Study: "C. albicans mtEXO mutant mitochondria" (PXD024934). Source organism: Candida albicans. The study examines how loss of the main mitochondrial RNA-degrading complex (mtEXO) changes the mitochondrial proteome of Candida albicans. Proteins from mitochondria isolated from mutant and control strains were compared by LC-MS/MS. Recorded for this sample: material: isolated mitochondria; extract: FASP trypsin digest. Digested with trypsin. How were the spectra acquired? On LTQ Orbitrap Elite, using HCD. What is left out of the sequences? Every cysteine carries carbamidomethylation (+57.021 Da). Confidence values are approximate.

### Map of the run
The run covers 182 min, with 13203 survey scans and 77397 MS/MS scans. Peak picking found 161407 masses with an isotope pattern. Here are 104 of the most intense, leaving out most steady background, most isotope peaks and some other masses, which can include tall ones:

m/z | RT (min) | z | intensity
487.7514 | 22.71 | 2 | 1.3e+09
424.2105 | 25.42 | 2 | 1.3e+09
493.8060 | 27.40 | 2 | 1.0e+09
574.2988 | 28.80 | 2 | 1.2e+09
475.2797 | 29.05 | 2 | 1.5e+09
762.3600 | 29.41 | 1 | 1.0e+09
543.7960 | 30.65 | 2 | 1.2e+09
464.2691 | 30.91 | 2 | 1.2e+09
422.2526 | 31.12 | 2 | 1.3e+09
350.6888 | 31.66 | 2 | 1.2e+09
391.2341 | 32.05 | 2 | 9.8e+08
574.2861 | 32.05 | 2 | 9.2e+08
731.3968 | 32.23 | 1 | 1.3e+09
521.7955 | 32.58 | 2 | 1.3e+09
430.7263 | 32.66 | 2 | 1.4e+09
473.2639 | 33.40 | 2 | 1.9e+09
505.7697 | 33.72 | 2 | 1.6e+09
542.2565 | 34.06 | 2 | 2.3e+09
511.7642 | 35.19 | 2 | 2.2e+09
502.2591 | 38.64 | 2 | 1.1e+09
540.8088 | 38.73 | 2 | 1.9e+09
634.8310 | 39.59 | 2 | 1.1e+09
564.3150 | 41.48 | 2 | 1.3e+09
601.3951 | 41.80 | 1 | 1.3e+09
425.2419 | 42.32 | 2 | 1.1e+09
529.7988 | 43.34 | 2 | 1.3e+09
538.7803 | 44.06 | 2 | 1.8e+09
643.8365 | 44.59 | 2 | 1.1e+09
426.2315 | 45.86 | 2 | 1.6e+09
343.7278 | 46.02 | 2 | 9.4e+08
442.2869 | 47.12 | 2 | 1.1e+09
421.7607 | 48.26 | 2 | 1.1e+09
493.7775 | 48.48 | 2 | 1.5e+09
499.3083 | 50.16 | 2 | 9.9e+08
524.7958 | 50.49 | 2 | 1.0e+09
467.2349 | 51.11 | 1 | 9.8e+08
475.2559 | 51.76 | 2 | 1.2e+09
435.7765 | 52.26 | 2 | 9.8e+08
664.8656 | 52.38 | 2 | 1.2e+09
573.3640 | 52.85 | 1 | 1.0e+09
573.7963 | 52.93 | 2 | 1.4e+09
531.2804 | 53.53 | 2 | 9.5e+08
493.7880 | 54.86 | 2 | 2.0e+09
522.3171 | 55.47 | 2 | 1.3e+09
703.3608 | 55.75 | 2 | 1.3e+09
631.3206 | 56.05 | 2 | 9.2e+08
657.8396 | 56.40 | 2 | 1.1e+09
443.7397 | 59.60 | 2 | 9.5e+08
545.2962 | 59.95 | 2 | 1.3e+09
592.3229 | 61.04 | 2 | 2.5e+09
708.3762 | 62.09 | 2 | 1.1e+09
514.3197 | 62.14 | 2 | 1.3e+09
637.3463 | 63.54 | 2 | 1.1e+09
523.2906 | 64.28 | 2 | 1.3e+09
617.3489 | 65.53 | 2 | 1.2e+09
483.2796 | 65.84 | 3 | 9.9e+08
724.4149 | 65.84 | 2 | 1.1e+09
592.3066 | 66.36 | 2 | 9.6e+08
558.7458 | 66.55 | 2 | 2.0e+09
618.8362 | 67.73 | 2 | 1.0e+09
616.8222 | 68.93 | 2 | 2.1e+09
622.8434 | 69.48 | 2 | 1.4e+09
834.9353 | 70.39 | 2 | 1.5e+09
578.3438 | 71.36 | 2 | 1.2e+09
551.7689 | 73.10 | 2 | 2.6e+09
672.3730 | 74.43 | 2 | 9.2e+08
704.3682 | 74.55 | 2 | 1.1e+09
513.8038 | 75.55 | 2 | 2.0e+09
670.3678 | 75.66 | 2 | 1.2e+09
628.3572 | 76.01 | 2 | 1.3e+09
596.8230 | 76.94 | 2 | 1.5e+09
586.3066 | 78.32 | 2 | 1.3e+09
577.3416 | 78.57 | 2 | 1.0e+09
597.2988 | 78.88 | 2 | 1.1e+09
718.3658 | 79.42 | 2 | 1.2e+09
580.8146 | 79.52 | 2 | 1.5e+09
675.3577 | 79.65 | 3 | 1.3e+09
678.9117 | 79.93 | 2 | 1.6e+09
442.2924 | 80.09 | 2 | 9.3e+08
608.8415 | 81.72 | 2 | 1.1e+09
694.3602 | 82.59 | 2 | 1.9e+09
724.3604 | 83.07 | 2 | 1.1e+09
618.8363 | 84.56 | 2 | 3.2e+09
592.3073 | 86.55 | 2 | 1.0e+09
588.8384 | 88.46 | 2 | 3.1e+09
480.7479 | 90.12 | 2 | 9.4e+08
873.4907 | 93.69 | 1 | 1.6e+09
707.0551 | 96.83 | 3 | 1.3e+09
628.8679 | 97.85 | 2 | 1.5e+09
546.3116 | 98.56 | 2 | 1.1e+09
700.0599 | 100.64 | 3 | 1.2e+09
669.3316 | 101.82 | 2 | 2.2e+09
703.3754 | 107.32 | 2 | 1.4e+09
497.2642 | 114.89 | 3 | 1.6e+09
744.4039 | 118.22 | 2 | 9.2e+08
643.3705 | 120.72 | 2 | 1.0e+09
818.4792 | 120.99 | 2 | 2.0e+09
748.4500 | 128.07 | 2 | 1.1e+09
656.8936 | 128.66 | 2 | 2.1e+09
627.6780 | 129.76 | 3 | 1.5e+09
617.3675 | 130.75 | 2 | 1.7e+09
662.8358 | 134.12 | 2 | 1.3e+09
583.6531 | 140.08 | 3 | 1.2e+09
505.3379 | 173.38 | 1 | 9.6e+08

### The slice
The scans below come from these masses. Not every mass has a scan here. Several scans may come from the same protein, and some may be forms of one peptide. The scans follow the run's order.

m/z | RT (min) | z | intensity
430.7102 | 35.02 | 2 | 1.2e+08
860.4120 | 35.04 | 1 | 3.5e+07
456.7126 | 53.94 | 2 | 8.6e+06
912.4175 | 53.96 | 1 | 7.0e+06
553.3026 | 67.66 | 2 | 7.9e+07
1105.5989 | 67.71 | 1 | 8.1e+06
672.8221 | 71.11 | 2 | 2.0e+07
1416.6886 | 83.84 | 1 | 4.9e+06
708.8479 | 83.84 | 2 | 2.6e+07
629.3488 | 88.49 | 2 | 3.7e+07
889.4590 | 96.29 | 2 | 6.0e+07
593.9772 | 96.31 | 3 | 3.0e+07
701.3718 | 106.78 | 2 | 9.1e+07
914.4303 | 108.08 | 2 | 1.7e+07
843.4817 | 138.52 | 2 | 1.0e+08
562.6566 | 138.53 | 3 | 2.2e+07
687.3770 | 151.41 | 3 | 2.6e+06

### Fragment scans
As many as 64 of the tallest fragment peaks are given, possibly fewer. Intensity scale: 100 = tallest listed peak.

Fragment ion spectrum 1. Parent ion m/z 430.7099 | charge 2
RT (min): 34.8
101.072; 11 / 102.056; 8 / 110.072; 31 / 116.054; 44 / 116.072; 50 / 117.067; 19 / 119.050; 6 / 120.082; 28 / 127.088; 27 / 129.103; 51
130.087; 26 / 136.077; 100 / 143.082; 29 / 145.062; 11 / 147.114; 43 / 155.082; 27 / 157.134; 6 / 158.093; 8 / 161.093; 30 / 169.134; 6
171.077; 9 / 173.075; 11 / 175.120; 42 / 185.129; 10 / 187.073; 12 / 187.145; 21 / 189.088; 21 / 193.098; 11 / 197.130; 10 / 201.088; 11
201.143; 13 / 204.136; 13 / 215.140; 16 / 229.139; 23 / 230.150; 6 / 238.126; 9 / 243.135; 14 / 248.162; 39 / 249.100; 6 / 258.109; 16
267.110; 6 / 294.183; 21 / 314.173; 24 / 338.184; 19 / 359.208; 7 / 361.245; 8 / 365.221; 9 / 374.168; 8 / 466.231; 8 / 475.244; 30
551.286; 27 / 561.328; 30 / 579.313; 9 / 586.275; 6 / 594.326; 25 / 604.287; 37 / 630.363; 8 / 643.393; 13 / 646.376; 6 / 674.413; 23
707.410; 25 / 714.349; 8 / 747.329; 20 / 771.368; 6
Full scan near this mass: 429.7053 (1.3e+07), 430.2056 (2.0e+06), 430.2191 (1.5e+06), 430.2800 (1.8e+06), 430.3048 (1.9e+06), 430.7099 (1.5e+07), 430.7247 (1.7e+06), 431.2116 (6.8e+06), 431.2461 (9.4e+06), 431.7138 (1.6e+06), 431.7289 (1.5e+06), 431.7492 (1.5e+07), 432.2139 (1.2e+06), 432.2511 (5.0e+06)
What each peak is:
mz,ion
147.114,y1
294.183,y2
365.221,y3
551.286,y5
714.349,y6
771.368,y7
145.062,b2
129.103,y1-H2O
130.087,y1-NH3
117.067,a2
258.109,int GEA
102.056,imm(E)
120.082,imm(F)
136.077,imm(Y)
Candidate: SGYGEAFK via the M+2 peak [0.99]
From: Small COPII coat GTPase SAR1 (SAR1, Q59S78)

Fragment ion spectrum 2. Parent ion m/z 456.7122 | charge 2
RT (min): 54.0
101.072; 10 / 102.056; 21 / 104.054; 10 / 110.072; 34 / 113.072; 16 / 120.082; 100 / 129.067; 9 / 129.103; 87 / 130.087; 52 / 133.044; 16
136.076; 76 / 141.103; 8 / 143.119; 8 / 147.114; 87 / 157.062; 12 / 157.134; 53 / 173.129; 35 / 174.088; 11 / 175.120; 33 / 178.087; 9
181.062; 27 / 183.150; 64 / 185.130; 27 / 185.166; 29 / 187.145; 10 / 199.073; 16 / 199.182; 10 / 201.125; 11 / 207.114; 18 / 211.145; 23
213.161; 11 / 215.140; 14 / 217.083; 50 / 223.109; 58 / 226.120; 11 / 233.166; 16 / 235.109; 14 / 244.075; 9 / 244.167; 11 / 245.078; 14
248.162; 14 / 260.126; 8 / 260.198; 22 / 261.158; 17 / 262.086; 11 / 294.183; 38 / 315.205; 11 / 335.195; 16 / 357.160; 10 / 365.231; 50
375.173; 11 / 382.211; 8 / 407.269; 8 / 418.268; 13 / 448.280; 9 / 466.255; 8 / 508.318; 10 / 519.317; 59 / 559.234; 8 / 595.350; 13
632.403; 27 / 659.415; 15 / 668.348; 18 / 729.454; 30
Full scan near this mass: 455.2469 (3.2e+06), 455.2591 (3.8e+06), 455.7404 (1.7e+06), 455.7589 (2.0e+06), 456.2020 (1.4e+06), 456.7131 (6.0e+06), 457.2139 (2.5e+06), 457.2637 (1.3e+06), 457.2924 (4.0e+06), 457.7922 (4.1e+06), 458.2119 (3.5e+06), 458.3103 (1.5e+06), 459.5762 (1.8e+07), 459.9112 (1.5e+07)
What each peak is:
mz,ion
147.114,y1
294.183,y2
407.269,y3
508.318,y4
668.348,y5
245.078,b2
129.103,y1-H2O
130.087,y1-NH3
217.083,a2
357.160,int CTL-H2O
375.173,int CTL
102.056,imm(E)
120.082,imm(F)
133.044,imm(C(cam))
Candidate: DECTLFK [0.90]
From: Copper metallochaperone (COX17, A0A1D8PGA3)

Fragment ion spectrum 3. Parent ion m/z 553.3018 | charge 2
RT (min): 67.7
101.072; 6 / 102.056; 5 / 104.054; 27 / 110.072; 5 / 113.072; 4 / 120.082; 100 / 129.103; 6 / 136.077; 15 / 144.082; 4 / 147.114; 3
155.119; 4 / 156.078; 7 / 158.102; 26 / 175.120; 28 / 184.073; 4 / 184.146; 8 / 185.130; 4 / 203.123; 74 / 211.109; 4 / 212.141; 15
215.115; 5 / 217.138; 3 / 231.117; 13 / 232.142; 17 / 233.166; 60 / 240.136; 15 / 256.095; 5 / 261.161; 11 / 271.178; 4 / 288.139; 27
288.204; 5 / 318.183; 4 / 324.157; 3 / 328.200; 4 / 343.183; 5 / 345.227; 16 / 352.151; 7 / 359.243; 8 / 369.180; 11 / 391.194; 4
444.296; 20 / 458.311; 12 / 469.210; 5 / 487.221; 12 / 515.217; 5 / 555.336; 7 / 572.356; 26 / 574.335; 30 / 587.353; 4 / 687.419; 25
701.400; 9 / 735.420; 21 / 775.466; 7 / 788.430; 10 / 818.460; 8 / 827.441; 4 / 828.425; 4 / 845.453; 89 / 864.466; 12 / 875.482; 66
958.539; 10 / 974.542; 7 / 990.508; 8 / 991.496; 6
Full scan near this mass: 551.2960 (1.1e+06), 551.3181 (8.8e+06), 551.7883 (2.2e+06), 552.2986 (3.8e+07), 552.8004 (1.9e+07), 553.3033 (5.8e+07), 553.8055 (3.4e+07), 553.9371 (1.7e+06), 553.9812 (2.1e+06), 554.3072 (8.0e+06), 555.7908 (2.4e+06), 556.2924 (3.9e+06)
What each peak is:
mz,ion
175.120,y1
288.204,y2
574.335,y5
687.419,y6
818.460,y7
875.482,y8
974.542,y9
231.117,b2
288.139,b3
271.178,y2-NH3
203.123,a2
101.072,imm(Q)
104.054,imm(M)
Candidate: MVGMIGQTIR [0.95]
From: Alpha-MPP (MAS2, A0A1D8PN84)
Probably co-isolated: FLGSNEVAIR (2+, m/z 553.31): b2 261.161, b3 318.183, y3 359.243, y4 458.311, y5 587.353, y6 701.400, y7 788.430, y8 845.453, y9 958.539

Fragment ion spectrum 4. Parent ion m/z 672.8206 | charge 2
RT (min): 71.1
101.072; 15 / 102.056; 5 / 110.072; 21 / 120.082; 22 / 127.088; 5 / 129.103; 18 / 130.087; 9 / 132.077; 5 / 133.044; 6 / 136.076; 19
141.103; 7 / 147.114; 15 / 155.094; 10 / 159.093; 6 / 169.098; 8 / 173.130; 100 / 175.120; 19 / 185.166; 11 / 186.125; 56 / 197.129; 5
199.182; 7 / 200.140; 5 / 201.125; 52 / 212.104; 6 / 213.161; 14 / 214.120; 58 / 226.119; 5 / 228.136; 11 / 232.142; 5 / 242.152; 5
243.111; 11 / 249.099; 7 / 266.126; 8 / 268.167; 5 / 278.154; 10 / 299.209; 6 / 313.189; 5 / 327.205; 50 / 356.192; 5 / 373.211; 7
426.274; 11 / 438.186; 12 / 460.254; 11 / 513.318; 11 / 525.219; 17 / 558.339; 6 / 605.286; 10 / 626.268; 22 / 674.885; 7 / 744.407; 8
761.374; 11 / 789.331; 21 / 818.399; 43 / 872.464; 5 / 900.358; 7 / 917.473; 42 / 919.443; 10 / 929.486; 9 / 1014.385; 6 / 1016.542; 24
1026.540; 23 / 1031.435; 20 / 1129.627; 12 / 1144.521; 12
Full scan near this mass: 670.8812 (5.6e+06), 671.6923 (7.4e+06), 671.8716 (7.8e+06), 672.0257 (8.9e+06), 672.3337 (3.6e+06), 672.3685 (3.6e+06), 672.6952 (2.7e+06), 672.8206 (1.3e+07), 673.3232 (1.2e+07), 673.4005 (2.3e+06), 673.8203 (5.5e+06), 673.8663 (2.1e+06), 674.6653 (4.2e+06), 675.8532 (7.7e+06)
What each peak is:
mz,ion
147.114,y1
278.154,y2
438.186,y3
525.219,y4
626.268,y5
789.331,y6
1031.435,y8
1144.521,y9
201.125,b2
129.103,y1-H2O
130.087,y1-NH3
900.358,y7-NH3
173.130,a2
356.192,int INQ
101.072,imm(Q)
133.044,imm(C(cam))
136.076,imm(Y)
Candidate: SIINQYTSCMK [0.99]
From: Copper metallochaperone (COX17, A0A1D8PGA3)
Probably co-isolated: NVLVVGGVGNVCR (2+, m/z 671.87): y1 175.120, b2 214.120, b3 327.205, b4 426.274, y5 605.286, y7 761.374, y8 818.399, y9 917.473, y10 1016.542, y11 1129.627

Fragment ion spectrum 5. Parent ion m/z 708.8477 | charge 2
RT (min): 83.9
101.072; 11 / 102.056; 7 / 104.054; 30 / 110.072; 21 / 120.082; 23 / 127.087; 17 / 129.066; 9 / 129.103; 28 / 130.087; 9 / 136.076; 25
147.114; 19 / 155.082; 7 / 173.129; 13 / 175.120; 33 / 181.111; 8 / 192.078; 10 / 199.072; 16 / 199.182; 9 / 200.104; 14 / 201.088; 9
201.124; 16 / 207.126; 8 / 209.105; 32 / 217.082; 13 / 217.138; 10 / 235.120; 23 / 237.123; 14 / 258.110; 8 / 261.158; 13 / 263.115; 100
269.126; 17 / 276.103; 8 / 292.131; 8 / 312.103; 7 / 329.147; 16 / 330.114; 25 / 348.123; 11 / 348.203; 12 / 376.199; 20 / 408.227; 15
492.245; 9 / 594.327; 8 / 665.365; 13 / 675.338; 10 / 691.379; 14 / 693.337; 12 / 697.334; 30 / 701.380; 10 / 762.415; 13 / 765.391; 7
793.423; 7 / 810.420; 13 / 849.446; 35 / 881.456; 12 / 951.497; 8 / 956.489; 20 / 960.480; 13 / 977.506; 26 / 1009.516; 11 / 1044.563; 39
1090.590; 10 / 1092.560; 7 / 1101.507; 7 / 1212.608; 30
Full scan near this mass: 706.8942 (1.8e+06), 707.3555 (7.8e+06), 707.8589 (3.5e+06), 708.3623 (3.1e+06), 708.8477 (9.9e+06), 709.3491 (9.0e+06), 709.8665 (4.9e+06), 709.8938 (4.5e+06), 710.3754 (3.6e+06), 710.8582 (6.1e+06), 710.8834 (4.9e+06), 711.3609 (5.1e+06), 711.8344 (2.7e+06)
What each peak is:
mz,ion
147.114,y1
261.158,y2
408.227,y3
594.327,y5
665.365,y6
793.423,y7
956.489,y8
217.082,b2
348.123,b3
129.103,y1-H2O
130.087,y1-NH3
199.072,b2-H2O
330.114,b3-H2O
102.056,a1
101.072,imm(Q)
104.054,imm(M)
120.082,imm(F)
136.076,imm(Y)
Candidate: ESMIYQASVFNK [0.99]
From: Alpha-MPP (MAS2, A0A1D8PN84)

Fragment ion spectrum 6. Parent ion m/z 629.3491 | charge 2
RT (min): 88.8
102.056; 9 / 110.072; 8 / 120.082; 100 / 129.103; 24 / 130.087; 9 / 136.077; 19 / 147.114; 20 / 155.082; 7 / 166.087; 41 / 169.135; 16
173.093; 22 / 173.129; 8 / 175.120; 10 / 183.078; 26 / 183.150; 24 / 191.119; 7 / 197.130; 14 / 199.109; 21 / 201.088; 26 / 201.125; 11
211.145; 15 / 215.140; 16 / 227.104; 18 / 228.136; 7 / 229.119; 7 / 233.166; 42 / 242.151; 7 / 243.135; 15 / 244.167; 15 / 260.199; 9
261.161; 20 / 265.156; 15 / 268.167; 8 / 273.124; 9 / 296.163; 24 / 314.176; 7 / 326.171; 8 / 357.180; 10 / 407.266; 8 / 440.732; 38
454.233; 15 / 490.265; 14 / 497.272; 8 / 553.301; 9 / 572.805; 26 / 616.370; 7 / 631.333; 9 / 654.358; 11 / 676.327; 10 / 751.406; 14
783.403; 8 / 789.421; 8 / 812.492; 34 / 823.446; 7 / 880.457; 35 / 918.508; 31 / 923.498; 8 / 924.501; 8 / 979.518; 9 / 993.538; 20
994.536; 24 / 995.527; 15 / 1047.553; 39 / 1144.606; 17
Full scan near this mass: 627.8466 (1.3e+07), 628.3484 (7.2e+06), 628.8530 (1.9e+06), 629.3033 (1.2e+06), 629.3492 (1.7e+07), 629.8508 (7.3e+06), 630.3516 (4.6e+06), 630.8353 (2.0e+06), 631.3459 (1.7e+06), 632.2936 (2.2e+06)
What each peak is:
mz,ion
166.087,y1
265.156,y2
918.508,y8
1047.553,y9
1144.606,y10
572.805,y10(2+)
211.145,b2
654.358,b6
751.406,b7
993.538,b9
497.272,b9(2+)
183.150,a2
102.056,imm(E)
120.082,imm(F)
994.536,b9 iso1
Candidate: LPEGTRPIEVF [0.90]; alternatively LPEGTRPEIVF [0.10]
The peaks leave doubt about the order of one residue pair.
From: Small COPII coat GTPase SAR1 (SAR1, Q59S78)

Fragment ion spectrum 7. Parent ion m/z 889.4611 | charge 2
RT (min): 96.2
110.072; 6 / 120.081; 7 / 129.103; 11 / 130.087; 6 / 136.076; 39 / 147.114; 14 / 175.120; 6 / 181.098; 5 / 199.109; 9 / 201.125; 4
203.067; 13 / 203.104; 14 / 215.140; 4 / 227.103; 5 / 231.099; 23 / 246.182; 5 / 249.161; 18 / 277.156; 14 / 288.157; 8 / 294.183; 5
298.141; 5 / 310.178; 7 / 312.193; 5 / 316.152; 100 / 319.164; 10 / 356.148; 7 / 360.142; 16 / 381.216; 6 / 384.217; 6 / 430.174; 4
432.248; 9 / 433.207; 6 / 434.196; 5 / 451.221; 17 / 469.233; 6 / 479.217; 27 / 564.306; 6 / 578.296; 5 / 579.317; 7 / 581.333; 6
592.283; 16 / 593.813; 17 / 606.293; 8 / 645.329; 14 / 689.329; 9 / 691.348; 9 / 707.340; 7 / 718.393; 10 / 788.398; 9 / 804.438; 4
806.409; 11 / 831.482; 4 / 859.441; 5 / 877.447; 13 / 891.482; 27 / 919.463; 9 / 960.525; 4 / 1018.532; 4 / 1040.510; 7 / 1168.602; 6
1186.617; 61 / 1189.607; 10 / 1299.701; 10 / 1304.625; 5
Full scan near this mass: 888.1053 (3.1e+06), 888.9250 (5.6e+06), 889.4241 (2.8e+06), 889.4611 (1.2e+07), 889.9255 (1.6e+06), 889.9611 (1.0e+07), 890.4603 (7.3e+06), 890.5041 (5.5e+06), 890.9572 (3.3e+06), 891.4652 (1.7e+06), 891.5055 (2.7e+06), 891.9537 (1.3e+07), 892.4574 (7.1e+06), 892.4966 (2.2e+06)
What each peak is:
mz,ion
147.114,y1
310.178,y2
381.216,y3
581.333,y5
718.393,y6
831.482,y7
960.525,y8
1186.617,y10
593.813,y10(2+)
1299.701,y11
203.067,b2
316.152,b3
479.217,b4
129.103,y1-H2O
130.087,y1-NH3
564.306,y5-NH3
1168.602,y10-H2O
298.141,b3-H2O
288.157,a3
451.221,a4
199.109,int PE-CO
201.125,int TV
227.103,int PE
249.161,int LY-CO
277.156,int LY
356.148,int PEE
469.233,int LPEE
606.293,int PEELH
707.340,int PEELHT
110.072,imm(H)
136.076,imm(Y)
Candidate: SDLYLPEELHTVAYK [0.99]
From: Alpha-MPP (MAS2, A0A1D8PN84)

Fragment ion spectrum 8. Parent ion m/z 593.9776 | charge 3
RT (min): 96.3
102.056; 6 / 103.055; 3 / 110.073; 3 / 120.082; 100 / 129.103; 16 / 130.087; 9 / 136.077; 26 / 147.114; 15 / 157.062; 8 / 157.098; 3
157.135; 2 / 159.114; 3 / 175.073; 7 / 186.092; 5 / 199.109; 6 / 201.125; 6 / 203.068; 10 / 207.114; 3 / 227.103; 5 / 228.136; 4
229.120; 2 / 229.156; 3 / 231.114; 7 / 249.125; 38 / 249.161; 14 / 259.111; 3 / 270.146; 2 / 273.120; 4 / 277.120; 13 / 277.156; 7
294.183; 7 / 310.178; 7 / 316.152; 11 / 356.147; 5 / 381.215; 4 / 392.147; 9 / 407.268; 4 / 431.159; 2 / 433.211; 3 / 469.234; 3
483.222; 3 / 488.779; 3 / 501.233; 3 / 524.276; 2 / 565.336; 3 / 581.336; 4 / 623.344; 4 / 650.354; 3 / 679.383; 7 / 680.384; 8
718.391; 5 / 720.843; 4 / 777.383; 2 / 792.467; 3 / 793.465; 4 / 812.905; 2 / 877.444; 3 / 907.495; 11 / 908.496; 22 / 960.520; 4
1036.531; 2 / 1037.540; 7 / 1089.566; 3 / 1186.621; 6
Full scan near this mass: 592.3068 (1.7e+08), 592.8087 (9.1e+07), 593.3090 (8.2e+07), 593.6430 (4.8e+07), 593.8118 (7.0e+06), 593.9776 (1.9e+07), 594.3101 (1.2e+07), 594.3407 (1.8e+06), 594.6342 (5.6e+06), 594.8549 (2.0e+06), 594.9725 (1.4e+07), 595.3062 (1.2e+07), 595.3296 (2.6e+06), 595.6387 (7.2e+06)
What each peak is:
mz,ion
147.114,y1
310.178,y2
381.215,y3
581.336,y5
718.391,y6
960.520,y8
1089.566,y9
1186.621,y10
650.354,y11(2+)
203.068,b2
316.152,b3
129.103,y1-H2O
130.087,y1-NH3
175.073,a2
356.147,int PEE
469.234,int LPEE
102.056,imm(E)
110.073,imm(H)
136.077,imm(Y)
Candidate: SDLYLPEELHTVAYK via the M+2 peak [0.99]
From: Alpha-MPP (MAS2, A0A1D8PN84)

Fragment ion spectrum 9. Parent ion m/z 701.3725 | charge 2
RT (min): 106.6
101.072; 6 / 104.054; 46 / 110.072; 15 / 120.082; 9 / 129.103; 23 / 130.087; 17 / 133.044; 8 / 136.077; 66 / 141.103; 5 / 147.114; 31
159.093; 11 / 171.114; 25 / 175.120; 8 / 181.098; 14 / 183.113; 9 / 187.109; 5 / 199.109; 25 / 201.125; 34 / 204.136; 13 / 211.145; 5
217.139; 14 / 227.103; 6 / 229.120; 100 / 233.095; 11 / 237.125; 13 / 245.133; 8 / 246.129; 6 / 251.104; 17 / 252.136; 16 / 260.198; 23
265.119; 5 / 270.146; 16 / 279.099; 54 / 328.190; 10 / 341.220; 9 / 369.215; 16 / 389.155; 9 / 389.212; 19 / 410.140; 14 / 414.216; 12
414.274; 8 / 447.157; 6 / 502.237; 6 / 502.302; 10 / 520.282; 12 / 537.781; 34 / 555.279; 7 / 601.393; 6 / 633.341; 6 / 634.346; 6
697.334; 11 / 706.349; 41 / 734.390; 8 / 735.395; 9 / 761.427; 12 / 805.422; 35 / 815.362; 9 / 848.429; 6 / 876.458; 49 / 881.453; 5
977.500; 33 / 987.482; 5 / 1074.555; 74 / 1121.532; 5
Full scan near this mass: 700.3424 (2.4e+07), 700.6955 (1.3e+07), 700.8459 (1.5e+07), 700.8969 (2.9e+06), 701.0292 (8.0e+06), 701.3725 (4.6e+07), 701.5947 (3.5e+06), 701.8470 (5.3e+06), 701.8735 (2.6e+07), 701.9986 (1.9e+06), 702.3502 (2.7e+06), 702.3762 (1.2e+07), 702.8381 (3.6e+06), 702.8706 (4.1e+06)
What each peak is:
mz,ion
147.114,y1
260.198,y2
520.282,y4
706.349,y6
805.422,y7
876.458,y8
977.500,y9
1074.555,y10
537.781,y10(2+)
229.120,b2
328.190,b3
129.103,y1-H2O
130.087,y1-NH3
201.125,a2
171.114,int AV
181.098,int PT-H2O
199.109,int PT
252.136,int PTA-H2O
270.146,int PTA
369.215,int VPTA
447.157,int GEME
555.279,int PTAVGE
104.054,imm(M)
Candidate: IDVPTAVGEMELK [0.99]
From: Small COPII coat GTPase SAR1 (SAR1, Q59S78)
Probably co-isolated: YDMLAATMLGQGK (2+, m/z 699.85): y2 204.136, b2 279.099, b3 410.140, y5 502.302, y6 633.341, y7 734.390

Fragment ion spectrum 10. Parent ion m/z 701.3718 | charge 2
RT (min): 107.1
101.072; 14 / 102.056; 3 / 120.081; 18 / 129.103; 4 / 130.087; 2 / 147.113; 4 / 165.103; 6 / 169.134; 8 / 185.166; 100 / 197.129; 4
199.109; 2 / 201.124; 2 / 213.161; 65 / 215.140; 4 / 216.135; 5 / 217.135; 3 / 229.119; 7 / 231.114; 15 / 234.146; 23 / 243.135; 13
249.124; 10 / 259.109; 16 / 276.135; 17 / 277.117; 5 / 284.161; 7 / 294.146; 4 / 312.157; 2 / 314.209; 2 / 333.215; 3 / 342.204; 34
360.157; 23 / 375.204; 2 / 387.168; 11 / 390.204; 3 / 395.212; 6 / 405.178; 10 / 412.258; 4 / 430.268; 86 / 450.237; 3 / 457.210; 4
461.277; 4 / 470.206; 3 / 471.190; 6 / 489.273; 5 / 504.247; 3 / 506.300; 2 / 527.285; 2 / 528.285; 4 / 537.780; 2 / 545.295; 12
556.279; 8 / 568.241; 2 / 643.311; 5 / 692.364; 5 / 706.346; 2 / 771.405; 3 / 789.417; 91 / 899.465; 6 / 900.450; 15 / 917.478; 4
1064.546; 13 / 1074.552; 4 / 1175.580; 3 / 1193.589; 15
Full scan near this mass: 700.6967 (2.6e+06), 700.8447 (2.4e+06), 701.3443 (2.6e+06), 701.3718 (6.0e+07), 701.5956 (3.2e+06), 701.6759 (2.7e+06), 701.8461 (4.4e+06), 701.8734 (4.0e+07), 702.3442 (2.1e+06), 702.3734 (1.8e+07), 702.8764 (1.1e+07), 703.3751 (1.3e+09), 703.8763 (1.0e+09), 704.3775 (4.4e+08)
The same precursor as scan 9. Shared peaks include scan 9's b2, y1, y6, y10 and y10(2+).
What each peak is:
mz,ion
147.113,y1
706.346,y6
1074.552,y10
537.780,y10(2+)
229.119,b2
129.103,y1-H2O
130.087,y1-NH3
201.124,a2
692.364,p-H2O(2+)
102.056,imm(E)
Candidate: IDVPTAVGEMELK [0.90]
From: Small COPII coat GTPase SAR1 (SAR1, Q59S78)

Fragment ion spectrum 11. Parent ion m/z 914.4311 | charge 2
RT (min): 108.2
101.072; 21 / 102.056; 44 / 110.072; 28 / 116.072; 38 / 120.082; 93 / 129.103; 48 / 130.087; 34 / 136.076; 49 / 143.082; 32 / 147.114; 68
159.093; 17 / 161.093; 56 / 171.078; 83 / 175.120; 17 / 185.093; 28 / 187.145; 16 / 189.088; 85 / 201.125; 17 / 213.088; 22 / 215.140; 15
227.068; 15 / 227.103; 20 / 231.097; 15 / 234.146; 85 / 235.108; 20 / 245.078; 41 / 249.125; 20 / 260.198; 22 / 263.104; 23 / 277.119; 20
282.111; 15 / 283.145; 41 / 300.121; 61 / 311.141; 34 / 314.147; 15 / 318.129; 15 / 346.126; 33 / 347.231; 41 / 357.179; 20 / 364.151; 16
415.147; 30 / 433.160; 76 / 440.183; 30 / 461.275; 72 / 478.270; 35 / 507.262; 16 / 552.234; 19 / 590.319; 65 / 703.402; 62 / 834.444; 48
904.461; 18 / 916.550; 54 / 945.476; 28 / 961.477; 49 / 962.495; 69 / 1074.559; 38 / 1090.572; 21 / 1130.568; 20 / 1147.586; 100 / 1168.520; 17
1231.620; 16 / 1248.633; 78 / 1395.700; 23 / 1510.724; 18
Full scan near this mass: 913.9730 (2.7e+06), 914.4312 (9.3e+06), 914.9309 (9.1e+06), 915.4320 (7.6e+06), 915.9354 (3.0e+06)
What each peak is:
mz,ion
147.114,y1
234.146,y2
347.231,y3
461.275,y4
590.319,y5
703.402,y6
834.444,y7
962.495,y8
1090.572,y9
1147.586,y10
1248.633,y11
1395.700,y12
1510.724,y13
189.088,b2
318.129,b3
433.160,b4
129.103,y1-H2O
130.087,y1-NH3
945.476,y8-NH3
1130.568,y10-NH3
171.078,b2-H2O
300.121,b3-H2O
415.147,b4-H2O
161.093,a2
201.125,int LS
213.088,int TE-H2O
227.068,int ED-H2O
231.097,int TE
235.108,int DF-CO
245.078,int ED
249.125,int FT
263.104,int DF
314.147,int GQQ
346.126,int TED
357.179,int LEN
364.151,int DFT
101.072,imm(Q)
102.056,imm(E)
120.082,imm(F)
Candidate: STEDFTGQQMLENLSK [0.99]
From: Alpha-MPP (MAS2, A0A1D8PN84)

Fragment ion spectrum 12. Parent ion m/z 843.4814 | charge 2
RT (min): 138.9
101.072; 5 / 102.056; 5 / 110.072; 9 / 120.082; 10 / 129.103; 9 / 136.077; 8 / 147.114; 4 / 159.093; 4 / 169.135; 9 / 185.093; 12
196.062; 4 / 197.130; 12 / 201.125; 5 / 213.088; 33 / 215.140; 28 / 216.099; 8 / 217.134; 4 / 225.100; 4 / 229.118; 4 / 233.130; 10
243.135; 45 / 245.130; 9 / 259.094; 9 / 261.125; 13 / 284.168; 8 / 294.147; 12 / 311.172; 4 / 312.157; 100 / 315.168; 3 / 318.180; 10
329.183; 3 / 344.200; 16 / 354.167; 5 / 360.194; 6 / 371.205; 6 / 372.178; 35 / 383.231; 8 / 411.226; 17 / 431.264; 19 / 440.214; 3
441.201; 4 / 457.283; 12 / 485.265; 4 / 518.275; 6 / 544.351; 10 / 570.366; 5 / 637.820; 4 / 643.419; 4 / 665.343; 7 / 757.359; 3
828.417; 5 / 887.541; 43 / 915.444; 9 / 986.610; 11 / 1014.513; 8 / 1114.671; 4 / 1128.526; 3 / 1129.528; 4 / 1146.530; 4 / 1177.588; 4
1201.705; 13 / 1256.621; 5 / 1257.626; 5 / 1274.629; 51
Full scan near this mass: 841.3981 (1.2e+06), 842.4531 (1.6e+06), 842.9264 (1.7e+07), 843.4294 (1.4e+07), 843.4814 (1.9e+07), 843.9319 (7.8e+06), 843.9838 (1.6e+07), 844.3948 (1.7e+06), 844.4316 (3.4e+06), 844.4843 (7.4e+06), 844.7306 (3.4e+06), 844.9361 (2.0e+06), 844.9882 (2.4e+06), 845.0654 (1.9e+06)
What each peak is:
mz,ion
147.114,y1
318.180,y3
431.264,y4
544.351,y5
643.419,y6
887.541,y8
986.610,y9
1114.671,y10
1201.705,y11
243.135,b2
372.178,b3
485.265,b4
129.103,y1-H2O
354.167,b3-H2O
215.140,a2
311.172,int LSQ-H2O
315.168,int SQV
329.183,int LSQ
344.200,int VPF
457.283,int PFVI
570.366,int PFVIL
101.072,imm(Q)
102.056,imm(E)
120.082,imm(F)
Candidate: IEELSQVPFVILGNK [0.99]
From: Small COPII coat GTPase SAR1 (SAR1, Q59S78)
Probably co-isolated: DPVVPYVSYFFSHK (2+, m/z 842.93): b2 213.088, b3 312.157, y3 371.205, b4 411.226, y4 518.275, y5 665.343, y7 915.444, y8 1014.513, y10 1274.629

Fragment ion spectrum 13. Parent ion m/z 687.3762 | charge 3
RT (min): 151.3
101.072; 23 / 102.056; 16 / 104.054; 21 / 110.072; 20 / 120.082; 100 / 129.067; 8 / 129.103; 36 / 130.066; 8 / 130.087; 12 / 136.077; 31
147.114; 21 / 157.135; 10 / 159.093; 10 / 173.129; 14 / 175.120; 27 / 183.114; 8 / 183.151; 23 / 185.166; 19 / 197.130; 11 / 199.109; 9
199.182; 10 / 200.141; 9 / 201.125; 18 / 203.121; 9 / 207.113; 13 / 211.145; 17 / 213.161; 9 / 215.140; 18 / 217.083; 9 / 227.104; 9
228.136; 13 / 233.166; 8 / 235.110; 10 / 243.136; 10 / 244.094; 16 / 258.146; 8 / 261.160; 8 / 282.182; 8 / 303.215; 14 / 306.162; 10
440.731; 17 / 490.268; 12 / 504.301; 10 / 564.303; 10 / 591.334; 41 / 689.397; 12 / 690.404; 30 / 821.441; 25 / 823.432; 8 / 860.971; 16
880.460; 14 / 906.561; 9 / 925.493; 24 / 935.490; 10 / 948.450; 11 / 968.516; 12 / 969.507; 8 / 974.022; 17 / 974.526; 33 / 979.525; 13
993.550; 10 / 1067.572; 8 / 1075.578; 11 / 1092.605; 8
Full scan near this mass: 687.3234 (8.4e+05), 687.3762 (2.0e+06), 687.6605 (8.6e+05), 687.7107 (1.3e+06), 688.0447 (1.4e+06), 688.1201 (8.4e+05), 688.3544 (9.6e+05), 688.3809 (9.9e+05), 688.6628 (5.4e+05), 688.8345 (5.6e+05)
Compared with scan 6, the neutral mass is about 802.42 Da heavier. Recurring here: scan 6's b2 and b9. Moved by the same mass, divided by the ion's charge: that scan's y1 to 968.516 (y8 here), y2 to 1067.572 (y9 here), y10(2+) to 974.022 (y17(2+) here).
What each peak is:
mz,ion
175.120,y1
306.162,y2
203.121,y3(2+)
504.301,y4
591.334,y5
690.404,y6
821.441,y7
968.516,y8
1067.572,y9
860.971,y15(2+)
925.493,y16(2+)
974.022,y17(2+)
211.145,b2
993.550,b9
1092.605,b10
1075.578,b10-NH3
183.151,a2
199.109,int PE-CO
215.140,int IE-CO
227.104,int PE
243.136,int IE
102.056,imm(E)
104.054,imm(M)
120.082,imm(F)
974.526,y17(2+) iso1
Candidate: LPEGTRPIEVFMVSVVMR [0.95]
From: Small COPII coat GTPase SAR1 (SAR1, Q59S78)

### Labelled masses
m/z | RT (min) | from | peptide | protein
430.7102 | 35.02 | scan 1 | SGYGEAFK via the M+2 peak | SAR1
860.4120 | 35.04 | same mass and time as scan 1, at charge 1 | SGYGEAFK via the M+2 peak | SAR1
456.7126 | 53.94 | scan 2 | DECTLFK | COX17
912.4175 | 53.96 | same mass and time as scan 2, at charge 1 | DECTLFK | COX17
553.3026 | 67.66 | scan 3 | MVGMIGQTIR | MAS2
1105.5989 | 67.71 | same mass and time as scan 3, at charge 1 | MVGMIGQTIR | MAS2
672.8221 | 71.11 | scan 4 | SIINQYTSCMK | COX17
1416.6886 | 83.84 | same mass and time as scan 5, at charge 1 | ESMIYQASVFNK | MAS2
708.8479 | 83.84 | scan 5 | ESMIYQASVFNK | MAS2
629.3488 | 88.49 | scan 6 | LPEGTRPIEVF | SAR1
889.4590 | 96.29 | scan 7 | SDLYLPEELHTVAYK | MAS2
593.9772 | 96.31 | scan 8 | SDLYLPEELHTVAYK via the M+2 peak | MAS2
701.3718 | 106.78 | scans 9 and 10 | IDVPTAVGEMELK | SAR1
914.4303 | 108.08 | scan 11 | STEDFTGQQMLENLSK | MAS2
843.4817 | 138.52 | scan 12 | IEELSQVPFVILGNK | SAR1
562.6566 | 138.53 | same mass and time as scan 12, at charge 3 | IEELSQVPFVILGNK | SAR1
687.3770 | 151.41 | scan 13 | LPEGTRPIEVFMVSVVMR | SAR1

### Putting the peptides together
- Scans 1, 6, 9, 10, 12 and 13: 5 peptides of Small COPII coat GTPase SAR1 (SAR1, Q59S78). These scans cover residues 116-143 and 159-184 of its 190 residues.
- Scans 2 and 4: 2 peptides of Copper metallochaperone (COX17, A0A1D8PGA3). These scans cover residues 26-32 and 41-51 of its 61 residues.
- Scans 3, 5, 7, 8 and 11: 4 peptides of Alpha-MPP (MAS2, A0A1D8PN84). These scans cover residues 94-109, 121-132, 137-146 and 173-187 of its 522 residues.